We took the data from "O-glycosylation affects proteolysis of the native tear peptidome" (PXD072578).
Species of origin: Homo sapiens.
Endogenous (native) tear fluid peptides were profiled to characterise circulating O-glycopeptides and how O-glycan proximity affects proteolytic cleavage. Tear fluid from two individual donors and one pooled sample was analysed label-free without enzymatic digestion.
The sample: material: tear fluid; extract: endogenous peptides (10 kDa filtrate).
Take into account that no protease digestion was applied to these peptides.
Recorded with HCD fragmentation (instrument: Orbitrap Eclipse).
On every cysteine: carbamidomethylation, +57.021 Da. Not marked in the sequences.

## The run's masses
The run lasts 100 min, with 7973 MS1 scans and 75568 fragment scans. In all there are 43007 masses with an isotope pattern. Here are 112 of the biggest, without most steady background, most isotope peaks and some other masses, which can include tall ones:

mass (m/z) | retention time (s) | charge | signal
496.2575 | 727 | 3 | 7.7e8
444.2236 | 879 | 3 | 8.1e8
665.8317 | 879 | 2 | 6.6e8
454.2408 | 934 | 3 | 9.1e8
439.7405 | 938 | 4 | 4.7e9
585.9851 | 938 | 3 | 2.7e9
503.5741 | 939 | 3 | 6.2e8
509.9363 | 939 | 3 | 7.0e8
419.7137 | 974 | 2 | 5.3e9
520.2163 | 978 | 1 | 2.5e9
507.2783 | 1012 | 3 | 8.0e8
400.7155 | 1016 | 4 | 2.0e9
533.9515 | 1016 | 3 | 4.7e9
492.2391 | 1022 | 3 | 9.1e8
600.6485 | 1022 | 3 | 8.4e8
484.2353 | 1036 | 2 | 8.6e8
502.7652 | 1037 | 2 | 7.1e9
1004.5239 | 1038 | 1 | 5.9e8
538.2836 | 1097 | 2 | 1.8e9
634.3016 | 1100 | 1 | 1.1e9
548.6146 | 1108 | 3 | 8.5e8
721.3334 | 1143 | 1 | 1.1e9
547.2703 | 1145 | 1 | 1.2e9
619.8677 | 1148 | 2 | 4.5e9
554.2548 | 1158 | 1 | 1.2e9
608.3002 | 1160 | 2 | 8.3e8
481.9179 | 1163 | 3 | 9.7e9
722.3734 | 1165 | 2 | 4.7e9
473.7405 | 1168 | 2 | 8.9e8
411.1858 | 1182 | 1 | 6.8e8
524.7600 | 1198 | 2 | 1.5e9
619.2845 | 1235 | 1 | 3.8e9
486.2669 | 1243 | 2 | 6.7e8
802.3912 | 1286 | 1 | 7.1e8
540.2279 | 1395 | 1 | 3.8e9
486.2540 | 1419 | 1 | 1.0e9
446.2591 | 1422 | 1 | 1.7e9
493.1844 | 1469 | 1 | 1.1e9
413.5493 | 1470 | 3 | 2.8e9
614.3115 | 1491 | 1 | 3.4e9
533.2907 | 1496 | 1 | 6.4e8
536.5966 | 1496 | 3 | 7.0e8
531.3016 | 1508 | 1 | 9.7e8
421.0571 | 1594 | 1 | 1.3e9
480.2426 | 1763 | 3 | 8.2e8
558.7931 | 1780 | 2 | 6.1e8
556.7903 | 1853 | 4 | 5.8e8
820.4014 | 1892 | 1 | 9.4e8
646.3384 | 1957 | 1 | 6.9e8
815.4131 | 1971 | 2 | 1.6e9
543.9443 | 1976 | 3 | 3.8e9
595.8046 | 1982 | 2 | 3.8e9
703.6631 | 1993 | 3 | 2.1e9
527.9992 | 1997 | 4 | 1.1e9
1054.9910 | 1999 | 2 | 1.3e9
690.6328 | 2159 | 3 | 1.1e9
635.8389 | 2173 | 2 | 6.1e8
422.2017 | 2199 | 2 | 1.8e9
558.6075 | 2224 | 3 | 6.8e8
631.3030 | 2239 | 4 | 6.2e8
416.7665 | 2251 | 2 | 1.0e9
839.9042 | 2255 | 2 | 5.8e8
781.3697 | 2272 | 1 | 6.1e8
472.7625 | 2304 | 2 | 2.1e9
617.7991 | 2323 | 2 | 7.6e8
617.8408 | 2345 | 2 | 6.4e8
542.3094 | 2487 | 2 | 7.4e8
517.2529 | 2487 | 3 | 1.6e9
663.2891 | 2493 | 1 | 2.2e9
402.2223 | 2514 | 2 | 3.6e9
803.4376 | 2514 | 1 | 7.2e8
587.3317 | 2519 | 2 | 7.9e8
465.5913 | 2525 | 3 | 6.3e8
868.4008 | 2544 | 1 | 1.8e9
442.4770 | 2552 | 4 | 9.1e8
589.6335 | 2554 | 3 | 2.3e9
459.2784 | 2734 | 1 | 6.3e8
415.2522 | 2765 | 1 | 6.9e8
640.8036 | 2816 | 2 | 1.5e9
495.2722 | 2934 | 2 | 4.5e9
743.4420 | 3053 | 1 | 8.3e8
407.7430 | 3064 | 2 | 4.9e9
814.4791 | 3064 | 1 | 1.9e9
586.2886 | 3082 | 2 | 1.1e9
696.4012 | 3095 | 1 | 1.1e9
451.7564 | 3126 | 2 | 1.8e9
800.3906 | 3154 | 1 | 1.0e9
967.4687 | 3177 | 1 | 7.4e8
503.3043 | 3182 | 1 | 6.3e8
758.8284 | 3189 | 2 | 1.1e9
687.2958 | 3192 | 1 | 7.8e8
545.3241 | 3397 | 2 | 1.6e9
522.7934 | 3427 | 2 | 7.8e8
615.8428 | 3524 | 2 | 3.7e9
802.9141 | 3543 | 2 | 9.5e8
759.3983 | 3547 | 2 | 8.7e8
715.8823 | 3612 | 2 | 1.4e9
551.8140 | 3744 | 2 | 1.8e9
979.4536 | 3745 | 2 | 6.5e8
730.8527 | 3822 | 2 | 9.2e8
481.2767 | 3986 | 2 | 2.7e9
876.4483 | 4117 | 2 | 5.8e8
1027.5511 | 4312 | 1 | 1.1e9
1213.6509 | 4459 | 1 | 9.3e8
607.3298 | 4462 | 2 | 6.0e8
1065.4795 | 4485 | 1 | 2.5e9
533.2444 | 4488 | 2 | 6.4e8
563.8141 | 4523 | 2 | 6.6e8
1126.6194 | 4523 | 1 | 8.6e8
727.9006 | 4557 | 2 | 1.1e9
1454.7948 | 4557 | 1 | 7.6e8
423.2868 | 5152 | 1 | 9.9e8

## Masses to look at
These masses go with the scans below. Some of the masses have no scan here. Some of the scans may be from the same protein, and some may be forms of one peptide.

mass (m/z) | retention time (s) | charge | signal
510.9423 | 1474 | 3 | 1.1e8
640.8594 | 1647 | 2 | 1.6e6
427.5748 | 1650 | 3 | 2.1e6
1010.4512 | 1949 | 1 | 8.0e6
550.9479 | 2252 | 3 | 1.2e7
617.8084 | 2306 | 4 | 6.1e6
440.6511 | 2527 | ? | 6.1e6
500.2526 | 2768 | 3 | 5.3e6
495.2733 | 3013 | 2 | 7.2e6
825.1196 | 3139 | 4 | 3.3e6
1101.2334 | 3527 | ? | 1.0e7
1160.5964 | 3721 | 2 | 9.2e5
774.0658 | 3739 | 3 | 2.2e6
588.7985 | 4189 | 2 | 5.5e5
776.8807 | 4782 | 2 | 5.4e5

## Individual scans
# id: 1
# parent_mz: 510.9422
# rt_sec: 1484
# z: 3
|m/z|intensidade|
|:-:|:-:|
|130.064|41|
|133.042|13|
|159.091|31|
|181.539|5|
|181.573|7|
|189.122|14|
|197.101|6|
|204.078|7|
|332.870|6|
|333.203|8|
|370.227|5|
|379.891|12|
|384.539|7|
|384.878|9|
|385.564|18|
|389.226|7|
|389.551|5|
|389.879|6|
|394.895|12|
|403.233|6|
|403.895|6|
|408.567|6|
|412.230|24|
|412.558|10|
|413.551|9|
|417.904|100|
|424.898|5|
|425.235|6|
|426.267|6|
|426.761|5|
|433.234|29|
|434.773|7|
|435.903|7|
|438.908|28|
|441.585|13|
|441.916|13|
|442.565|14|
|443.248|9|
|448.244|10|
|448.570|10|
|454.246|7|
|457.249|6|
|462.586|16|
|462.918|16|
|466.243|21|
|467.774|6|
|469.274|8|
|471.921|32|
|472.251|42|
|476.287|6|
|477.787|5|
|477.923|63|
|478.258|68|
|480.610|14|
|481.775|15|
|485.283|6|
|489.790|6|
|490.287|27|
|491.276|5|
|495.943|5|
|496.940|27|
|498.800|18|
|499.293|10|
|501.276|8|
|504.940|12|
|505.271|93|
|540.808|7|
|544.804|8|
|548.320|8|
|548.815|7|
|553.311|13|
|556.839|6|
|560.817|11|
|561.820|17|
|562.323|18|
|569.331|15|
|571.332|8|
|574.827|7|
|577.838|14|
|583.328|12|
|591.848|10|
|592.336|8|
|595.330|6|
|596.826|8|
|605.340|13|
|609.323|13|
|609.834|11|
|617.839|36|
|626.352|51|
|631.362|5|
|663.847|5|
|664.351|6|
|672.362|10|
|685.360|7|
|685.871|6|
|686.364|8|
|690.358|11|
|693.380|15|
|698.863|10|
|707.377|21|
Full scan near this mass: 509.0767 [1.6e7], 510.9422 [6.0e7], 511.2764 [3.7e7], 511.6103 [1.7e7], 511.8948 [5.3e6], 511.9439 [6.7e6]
Putative IDs: not identified

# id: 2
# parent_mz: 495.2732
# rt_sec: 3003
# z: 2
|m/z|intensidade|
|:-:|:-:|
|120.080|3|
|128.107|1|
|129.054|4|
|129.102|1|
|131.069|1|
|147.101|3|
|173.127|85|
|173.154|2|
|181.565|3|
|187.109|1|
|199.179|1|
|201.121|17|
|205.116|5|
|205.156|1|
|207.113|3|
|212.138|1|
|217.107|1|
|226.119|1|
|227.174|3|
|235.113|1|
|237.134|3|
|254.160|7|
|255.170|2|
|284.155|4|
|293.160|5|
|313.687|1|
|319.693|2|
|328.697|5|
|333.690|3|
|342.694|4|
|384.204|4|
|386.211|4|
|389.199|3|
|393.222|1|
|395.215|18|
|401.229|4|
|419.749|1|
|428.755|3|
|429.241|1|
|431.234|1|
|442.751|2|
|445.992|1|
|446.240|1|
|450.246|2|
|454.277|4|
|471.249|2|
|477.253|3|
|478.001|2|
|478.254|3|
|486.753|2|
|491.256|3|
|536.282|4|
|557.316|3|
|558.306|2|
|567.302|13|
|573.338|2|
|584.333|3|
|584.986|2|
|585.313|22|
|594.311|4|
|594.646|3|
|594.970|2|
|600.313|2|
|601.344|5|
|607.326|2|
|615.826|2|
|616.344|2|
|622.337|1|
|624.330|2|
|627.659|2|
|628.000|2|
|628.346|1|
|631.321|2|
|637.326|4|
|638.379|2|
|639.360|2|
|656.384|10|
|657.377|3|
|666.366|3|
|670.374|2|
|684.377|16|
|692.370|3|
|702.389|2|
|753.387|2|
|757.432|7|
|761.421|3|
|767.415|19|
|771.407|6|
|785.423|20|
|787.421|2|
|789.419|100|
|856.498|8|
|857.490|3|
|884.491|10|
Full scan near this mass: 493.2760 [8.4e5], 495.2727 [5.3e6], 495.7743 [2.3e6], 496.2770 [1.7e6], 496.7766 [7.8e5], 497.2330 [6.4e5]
Putative IDs: no reliable match

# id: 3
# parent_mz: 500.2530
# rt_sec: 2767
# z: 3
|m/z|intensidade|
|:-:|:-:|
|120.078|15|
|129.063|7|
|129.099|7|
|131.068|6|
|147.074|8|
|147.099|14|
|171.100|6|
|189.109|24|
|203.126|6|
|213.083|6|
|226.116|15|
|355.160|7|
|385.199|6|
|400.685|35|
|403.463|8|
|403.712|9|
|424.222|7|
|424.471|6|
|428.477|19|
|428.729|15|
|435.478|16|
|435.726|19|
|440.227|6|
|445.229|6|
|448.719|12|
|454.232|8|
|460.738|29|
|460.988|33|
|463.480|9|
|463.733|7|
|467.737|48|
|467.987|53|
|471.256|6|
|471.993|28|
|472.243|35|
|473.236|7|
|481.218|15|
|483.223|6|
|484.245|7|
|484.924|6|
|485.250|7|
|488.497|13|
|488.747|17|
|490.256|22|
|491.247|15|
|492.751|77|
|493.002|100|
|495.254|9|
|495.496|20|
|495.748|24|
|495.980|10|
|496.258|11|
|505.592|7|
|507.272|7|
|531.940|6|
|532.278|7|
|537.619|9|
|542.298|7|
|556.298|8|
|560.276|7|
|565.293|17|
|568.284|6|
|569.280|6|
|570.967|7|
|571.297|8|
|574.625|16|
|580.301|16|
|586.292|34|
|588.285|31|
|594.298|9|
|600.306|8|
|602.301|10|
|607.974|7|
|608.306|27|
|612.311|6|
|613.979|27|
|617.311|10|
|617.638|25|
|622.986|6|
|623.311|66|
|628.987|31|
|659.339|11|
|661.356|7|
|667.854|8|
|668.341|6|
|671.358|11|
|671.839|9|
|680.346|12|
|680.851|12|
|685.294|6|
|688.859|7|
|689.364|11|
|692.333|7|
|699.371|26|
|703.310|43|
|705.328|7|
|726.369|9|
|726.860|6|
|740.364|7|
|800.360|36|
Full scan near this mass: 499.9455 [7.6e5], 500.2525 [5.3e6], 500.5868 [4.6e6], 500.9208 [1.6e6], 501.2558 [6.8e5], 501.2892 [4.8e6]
Putative IDs:
1) GAPGPQGPPGPPGKMGP (prob. 85%)
2) anything else (prob. 15%)
From: Ficolin-3 (FCN3, O75636)
Assignments:
129.063	b(2)
226.116	b(3)
467.737	y(10) 2+
560.276	y(12) 2+
586.292	y(6)
692.333	b(16) 2+
740.364	y(8)

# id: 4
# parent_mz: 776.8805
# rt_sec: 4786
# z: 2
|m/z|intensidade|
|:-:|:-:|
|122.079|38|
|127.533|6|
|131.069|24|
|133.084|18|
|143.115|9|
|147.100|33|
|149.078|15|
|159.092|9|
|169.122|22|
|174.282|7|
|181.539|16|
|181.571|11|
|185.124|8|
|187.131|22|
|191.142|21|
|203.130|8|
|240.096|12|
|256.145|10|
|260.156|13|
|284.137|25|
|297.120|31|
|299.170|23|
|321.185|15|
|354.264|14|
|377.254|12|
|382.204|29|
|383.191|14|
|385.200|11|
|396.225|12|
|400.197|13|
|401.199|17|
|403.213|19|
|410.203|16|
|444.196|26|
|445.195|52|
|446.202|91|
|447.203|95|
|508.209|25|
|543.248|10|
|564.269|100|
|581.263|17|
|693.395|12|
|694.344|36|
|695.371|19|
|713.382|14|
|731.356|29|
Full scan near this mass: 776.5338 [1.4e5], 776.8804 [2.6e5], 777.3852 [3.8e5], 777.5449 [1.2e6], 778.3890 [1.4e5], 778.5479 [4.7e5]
Putative IDs:
1) (pyro)-QQGLGNLQPWMQGL (prob. 90%)
From: PDZK1-interacting protein 1 (PDZK1IP1, Q13113)
Assignments:
159.092	immonium W
240.096	b(2)
297.120	b(3)
299.170	y(3)-H2O
382.204	a(4)
410.203	b(4)
581.263	b(6)
694.344	b(7)
731.356	y(6)

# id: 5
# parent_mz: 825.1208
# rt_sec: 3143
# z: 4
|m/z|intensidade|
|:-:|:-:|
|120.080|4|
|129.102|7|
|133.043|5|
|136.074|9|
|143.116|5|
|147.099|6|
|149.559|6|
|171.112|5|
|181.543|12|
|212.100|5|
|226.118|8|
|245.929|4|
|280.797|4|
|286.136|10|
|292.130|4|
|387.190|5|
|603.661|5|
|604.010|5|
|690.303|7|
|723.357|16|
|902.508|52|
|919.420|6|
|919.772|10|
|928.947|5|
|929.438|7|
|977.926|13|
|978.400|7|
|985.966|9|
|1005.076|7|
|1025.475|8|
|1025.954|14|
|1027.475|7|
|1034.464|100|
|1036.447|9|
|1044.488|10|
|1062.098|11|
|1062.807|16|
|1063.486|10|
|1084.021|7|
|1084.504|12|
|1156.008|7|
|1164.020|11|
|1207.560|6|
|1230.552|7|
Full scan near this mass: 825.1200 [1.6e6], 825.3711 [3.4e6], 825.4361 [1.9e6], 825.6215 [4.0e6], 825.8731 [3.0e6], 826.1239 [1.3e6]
Putative IDs: no peptide assigned

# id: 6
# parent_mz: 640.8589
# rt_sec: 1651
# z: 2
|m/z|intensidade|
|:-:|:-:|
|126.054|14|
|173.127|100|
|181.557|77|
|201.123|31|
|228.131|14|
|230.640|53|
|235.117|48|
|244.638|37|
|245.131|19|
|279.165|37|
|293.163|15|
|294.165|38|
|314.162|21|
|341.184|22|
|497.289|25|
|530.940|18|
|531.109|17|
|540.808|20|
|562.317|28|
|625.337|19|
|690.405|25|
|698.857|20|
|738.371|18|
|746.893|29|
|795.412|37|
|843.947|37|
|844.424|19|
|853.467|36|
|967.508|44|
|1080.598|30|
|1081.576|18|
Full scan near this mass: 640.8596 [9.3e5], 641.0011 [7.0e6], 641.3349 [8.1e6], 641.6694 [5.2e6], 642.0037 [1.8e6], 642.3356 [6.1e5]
Putative IDs:
1) SILNYKCRKV (prob. 99%)
From: Cystatin-D (CST5, P28325)
Assignments:
173.127	a(2)
201.123	b(2)
540.808	y(8) 2+
562.317	y(4)
690.405	y(5)
853.467	y(6)
967.508	y(7)
1080.598	y(8)

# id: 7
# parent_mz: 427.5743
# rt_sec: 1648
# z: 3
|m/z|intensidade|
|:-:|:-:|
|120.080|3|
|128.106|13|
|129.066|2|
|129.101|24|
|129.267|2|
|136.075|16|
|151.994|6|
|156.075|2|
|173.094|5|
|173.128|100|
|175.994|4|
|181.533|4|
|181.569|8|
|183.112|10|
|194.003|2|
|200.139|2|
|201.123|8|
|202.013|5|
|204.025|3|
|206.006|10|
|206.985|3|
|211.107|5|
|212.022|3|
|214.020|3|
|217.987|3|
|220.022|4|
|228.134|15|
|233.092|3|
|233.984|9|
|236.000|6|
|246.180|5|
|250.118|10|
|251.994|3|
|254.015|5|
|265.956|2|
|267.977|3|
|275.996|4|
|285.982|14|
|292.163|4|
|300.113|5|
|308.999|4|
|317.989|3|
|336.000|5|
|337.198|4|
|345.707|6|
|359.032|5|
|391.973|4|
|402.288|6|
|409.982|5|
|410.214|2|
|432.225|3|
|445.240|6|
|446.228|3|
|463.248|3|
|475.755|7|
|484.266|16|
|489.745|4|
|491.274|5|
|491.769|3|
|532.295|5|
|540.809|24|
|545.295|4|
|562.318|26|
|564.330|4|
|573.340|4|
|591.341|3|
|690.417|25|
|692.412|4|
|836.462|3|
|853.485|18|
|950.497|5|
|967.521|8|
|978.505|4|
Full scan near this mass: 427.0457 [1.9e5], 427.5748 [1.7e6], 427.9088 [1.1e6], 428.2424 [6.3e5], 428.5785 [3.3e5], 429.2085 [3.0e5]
Same neutral mass as scan 6, at another charge and at about the same time. Shared peaks include scan 6's b(2), y(4), y(5), y(6), y(7) and y(8) 2+.
Putative IDs:
1) SILNYKCRKV (prob. 99%)
From: Cystatin-D (CST5, P28325)
Assignments:
136.075	immonium Y
173.128	a(2)
183.112	b(2)-H2O
201.123	b(2)
246.180	y(2)
337.198	y(5)-NH3 2+
345.707	y(5) 2+
402.288	y(3)
445.240	internal KCR
475.755	y(7)-NH3 2+
484.266	y(7) 2+
532.295	y(8)-NH3 2+
540.809	y(8) 2+
545.295	y(4)-NH3
562.318	y(4)
690.417	y(5)
836.462	y(6)-NH3
853.485	y(6)
950.497	y(7)-NH3
967.521	y(7)

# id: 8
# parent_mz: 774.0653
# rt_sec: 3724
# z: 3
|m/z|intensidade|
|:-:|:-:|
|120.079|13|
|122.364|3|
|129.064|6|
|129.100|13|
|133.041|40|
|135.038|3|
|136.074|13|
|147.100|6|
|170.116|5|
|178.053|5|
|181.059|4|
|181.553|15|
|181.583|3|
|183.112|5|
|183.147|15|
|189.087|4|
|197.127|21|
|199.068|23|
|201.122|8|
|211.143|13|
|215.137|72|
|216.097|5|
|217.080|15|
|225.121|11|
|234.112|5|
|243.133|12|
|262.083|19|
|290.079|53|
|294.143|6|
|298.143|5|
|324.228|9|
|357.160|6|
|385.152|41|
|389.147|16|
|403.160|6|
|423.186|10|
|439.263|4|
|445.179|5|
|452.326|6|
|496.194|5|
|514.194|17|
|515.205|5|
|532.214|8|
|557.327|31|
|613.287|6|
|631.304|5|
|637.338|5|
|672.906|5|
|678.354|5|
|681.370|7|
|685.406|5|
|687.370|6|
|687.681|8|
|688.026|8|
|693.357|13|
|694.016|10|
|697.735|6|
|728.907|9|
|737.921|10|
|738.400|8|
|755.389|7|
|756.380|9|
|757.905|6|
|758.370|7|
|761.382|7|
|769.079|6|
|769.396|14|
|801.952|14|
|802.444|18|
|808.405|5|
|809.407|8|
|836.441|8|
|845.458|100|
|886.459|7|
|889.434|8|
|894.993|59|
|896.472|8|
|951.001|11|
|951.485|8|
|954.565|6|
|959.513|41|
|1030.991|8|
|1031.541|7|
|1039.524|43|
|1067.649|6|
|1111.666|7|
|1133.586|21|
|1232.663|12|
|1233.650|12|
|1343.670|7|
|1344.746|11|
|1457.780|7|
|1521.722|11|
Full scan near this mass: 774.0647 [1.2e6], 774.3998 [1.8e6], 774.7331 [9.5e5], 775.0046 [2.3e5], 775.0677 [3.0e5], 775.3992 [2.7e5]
Putative IDs:
1) EICEVSEENYIRLKPLLNT (prob. 90%)
From: Transcobalamin-1 (TCN1, P20061)
Assignments:
133.041	immonium C(cam)
136.074	immonium Y
183.147	internal PL-CO
211.143	internal PL
215.137	a(2)
216.097	y(2)-H2O
217.080	y(2)-NH3
225.121	b(2)-H2O
234.112	y(2)
243.133	b(2)
262.083	internal CE-CO
290.079	internal CE
324.228	internal PLL
385.152	b(3)-H2O
389.147	internal CEV
403.160	b(3)
514.194	b(4)-H2O
532.214	b(4)
557.327	y(5)
672.906	y(11) 2+
693.357	y(17) 3+
728.907	y(12)-NH3 2+
801.952	y(13) 2+
836.441	y(14)-H2O 2+
845.458	y(14) 2+
894.993	y(15) 2+
951.001	y(16)-NH3 2+
959.513	y(16) 2+
1039.524	y(17) 2+

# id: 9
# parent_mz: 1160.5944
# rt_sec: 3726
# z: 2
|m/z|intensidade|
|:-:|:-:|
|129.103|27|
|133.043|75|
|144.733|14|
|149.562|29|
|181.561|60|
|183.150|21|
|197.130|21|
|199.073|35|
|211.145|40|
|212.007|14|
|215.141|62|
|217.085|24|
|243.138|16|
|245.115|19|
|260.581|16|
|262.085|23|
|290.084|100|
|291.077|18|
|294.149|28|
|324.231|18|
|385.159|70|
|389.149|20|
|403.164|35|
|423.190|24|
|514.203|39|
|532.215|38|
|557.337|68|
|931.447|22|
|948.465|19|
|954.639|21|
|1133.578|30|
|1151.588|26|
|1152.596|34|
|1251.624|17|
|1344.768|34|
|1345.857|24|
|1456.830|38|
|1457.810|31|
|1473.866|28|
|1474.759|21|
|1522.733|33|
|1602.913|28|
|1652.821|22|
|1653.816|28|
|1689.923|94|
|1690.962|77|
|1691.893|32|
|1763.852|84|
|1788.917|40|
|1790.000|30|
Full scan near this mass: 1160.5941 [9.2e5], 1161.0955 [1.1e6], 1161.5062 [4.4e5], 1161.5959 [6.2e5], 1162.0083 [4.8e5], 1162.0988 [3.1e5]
Same neutral mass as scan 8, in a different charge state and at about the same time. The peaks in common include that scan's b(2), b(3), b(4) and y(5).
Putative IDs:
1) EICEVSEENYIRLKPLLNT (prob. 90%)
From: Transcobalamin-1 (TCN1, P20061)
Assignments:
133.043	immonium C(cam)
215.141	a(2)
217.085	y(2)-NH3
243.138	b(2)
324.231	internal PLL
385.159	b(3)-H2O
403.164	b(3)
514.203	b(4)-H2O
532.215	b(4)
557.337	y(5)
954.639	y(8)
1151.588	precursor-H2O 2+
1456.830	y(12)-NH3
1473.866	y(12)
1522.733	b(12)
1602.913	y(13)
1689.923	y(14)

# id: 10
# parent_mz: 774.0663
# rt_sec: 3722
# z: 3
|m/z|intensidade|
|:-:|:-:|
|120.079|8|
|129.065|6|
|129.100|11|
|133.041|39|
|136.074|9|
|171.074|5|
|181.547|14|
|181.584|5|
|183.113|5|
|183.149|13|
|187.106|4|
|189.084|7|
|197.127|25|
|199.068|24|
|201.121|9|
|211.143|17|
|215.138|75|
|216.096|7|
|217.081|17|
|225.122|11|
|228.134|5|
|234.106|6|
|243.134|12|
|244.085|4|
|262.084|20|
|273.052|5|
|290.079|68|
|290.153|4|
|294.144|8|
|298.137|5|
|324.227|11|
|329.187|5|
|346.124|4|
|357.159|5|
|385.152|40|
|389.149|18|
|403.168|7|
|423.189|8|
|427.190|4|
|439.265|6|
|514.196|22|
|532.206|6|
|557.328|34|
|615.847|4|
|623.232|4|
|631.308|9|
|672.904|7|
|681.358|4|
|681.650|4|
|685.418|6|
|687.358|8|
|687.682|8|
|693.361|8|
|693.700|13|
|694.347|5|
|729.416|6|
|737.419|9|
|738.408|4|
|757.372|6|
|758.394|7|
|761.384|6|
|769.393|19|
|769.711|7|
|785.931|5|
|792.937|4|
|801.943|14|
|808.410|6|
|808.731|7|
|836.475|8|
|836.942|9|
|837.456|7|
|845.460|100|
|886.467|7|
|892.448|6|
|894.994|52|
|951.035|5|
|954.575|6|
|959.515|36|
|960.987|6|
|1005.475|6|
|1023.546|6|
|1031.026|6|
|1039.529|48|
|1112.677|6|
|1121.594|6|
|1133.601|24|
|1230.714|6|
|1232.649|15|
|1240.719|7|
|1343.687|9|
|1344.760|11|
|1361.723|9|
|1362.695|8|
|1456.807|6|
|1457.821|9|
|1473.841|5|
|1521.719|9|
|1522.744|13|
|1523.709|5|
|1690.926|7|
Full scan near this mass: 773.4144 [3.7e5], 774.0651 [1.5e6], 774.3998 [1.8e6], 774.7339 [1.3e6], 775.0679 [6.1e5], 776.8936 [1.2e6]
Same neutral mass as scan 9, at another charge and at about the same time. Shared peaks include that scan's b(2), b(3), b(4), y(5) and y(12).
Putative IDs:
1) EICEVSEENYIRLKPLLNT (prob. 99%)
From: Transcobalamin-1 (TCN1, P20061)
Assignments:
133.041	immonium C(cam)
136.074	immonium Y
183.149	internal PL-CO
187.106	internal VS
211.143	internal PL
215.138	a(2)
216.096	y(2)-H2O
217.081	y(2)-NH3
225.122	b(2)-H2O
228.134	internal LN
234.106	y(2)
243.134	b(2)
262.084	internal CE-CO
290.079	internal CE
324.227	internal PLL
346.124	internal SEE
385.152	b(3)-H2O
389.149	internal CEV
403.168	b(3)
514.196	b(4)-H2O
532.206	b(4)
557.328	y(5)
672.904	y(11) 2+
685.418	y(6)
693.361	y(17) 3+
693.700	y(17) 3+ isotope
737.419	y(12) 2+
792.937	y(13)-H2O 2+
801.943	y(13) 2+
836.942	y(14)-NH3 2+
845.460	y(14) 2+
894.994	y(15) 2+
959.515	y(16) 2+
1031.026	y(17)-NH3 2+
1039.529	y(17) 2+
1456.807	y(12)-NH3
1457.821	y(12)-NH3 isotope
1473.841	y(12)

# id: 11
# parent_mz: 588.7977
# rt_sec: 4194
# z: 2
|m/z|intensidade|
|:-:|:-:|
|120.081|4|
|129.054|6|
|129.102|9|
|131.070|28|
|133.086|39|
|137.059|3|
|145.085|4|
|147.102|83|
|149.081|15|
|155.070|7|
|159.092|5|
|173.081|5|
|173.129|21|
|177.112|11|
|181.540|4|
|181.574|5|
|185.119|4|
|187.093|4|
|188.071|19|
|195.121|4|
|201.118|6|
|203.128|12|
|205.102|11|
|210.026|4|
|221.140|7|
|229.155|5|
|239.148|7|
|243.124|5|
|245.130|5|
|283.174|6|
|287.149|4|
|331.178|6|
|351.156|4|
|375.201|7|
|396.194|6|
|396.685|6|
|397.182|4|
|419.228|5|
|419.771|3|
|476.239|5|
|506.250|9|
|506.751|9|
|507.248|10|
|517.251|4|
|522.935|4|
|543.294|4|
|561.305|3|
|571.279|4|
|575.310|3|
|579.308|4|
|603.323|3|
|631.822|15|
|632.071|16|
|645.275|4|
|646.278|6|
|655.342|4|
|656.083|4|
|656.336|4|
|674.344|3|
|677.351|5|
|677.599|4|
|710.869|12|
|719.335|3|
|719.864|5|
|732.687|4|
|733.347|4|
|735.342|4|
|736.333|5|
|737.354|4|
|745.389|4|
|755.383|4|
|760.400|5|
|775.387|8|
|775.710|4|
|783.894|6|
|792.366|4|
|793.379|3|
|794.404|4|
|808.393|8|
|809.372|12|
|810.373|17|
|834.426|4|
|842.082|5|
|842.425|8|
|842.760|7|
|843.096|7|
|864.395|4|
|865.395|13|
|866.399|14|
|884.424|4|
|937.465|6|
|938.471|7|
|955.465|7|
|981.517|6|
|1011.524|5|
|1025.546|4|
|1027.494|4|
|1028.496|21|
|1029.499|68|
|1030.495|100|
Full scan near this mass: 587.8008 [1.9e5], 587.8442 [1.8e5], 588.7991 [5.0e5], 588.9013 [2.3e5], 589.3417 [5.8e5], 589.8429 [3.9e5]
Putative IDs: not identified

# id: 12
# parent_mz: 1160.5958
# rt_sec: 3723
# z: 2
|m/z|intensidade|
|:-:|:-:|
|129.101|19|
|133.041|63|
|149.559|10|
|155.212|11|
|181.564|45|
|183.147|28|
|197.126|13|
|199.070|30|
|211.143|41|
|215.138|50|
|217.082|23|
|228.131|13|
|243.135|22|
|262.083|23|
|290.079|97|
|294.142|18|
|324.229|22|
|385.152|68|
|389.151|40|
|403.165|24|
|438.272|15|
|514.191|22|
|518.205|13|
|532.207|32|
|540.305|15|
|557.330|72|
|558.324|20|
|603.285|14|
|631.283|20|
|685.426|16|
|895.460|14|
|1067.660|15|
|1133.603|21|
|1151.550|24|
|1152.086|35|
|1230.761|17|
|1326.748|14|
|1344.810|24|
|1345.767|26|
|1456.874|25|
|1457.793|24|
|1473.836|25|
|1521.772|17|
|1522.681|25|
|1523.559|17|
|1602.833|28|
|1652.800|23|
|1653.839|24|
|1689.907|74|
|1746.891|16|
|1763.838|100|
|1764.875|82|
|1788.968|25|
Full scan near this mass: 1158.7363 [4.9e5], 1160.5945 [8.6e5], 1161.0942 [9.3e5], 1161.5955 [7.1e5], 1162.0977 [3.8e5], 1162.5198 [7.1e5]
The same neutral mass as scan 10, in a different charge state and at about the same time. Recurring here: that scan's b(2), b(3), b(4), y(5), y(6) and y(12).
Putative IDs:
1) EICEVSEENYIRLKPLLNT (prob. 99%)
From: Transcobalamin-1 (TCN1, P20061)
Assignments:
133.041	immonium C(cam)
183.147	internal PL-CO
211.143	internal PL
215.138	a(2)
217.082	y(2)-NH3
243.135	b(2)
290.079	internal CE
324.229	internal PLL
385.152	b(3)-H2O
389.151	internal CEV
403.165	b(3)
438.272	internal PLLN
514.191	b(4)-H2O
532.207	b(4)
540.305	y(5)-NH3
557.330	y(5)
603.285	a(5)
631.283	b(5)
685.426	y(6)
1152.086	precursor-NH3 2+
1230.761	y(10)
1344.810	y(11)
1473.836	y(12)
1522.681	b(12)
1689.907	y(14)
1763.838	b(14)
1788.968	y(15)

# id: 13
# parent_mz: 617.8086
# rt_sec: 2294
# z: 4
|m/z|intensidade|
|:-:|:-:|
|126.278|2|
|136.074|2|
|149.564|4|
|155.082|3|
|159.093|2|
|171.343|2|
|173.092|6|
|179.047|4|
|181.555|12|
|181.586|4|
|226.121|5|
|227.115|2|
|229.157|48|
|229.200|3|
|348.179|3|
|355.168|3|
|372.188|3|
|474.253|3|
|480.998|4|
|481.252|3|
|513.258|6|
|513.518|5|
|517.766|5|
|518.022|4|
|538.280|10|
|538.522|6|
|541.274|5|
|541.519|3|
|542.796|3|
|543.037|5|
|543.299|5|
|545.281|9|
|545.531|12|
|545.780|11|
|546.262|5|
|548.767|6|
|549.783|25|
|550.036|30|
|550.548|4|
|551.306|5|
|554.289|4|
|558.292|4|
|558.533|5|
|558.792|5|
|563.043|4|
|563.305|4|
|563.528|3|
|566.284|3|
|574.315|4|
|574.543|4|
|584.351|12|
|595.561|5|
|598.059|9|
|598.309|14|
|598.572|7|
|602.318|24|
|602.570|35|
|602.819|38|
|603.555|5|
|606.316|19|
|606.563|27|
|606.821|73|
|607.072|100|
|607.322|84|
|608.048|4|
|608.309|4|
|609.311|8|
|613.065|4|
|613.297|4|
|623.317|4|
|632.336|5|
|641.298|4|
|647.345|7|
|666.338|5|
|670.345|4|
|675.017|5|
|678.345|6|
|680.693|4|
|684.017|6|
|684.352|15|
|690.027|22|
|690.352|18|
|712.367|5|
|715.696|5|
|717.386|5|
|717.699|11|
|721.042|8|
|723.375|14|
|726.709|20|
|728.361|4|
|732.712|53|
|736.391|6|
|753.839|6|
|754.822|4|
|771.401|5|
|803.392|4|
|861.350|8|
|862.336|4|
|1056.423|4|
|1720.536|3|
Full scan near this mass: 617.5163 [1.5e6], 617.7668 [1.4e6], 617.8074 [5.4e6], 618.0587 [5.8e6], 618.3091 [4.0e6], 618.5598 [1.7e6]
Putative IDs: not identified

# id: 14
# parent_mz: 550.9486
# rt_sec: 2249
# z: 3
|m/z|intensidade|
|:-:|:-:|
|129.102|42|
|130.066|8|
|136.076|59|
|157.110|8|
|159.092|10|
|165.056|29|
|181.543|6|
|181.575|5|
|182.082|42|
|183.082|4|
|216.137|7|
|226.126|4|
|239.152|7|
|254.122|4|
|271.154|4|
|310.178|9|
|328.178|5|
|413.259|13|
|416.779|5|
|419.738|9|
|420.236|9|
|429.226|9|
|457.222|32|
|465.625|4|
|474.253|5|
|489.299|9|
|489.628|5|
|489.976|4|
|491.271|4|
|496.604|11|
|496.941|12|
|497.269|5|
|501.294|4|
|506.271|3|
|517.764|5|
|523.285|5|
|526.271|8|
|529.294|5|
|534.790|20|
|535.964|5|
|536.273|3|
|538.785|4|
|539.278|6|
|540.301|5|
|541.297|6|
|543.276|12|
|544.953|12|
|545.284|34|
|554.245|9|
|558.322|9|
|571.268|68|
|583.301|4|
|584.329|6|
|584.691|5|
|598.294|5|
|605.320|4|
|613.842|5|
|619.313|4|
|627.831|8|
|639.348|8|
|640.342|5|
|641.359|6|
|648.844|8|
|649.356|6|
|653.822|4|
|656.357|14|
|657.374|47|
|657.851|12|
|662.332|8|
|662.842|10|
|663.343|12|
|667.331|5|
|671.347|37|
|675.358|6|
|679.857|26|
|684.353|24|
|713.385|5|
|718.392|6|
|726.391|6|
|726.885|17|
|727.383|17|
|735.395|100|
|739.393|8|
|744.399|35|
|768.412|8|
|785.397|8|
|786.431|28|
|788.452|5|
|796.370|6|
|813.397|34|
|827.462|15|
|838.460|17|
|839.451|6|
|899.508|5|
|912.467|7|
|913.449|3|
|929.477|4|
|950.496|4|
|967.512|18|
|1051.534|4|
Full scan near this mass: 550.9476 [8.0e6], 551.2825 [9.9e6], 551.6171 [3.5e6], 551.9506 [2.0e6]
Putative IDs:
1) RNGENLEVRWSKY (prob. 99%)
From: Transcobalamin-1 (TCN1, P20061)
Assignments:
136.076	immonium Y
159.092	immonium W
182.082	y(1)
216.137	internal SK
271.154	b(2)
310.178	y(2)
328.178	b(3)
419.738	y(6) 2+
420.236	y(6) 2+ isotope
429.226	a(4)
457.222	b(4)
526.271	b(9)-NH3 2+
529.294	internal VRWS
534.790	b(9) 2+
544.953	precursor-H2O 3+
545.284	precursor-NH3 3+
554.245	b(5)-NH3
558.322	internal RWSK
571.268	b(5)
583.301	y(4)
619.313	b(10)-NH3 2+
627.831	b(10) 2+
656.357	a(6)
667.331	b(6)-NH3
671.347	b(11) 2+
684.353	b(6)
726.391	b(12)-H2O 2+
726.885	b(12)-NH3 2+
727.383	b(12)-NH3 2+ isotope
735.395	b(12) 2+
739.393	y(5)
785.397	a(7)
796.370	b(7)-NH3
813.397	b(7)
838.460	y(6)
912.467	b(8)
950.496	y(7)-NH3
967.512	y(7)
1051.534	b(9)-NH3

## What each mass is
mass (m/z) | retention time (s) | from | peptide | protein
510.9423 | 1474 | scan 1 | unassigned | -
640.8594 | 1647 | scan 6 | SILNYKCRKV | CST5
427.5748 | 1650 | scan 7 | SILNYKCRKV | CST5
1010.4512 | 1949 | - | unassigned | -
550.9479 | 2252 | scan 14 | RNGENLEVRWSKY | TCN1
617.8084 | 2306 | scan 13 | unassigned | -
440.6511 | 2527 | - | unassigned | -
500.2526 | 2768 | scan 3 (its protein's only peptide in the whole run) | GAPGPQGPPGPPGKMGP | FCN3 (rests on one peptide)
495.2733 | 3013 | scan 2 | unassigned | -
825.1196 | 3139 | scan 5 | unassigned | -
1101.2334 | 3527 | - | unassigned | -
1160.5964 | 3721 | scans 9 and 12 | EICEVSEENYIRLKPLLNT | TCN1
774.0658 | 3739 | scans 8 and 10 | EICEVSEENYIRLKPLLNT | TCN1
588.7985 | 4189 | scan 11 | unassigned | -
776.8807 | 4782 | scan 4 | (pyro)-QQGLGNLQPWMQGL | PDZK1IP1

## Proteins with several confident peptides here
- Scans 8, 9, 10, 12 and 14: 2 peptides of Transcobalamin-1 (TCN1, P20061). These scans cover residues 24-42 and 421-433 of its 433 residues.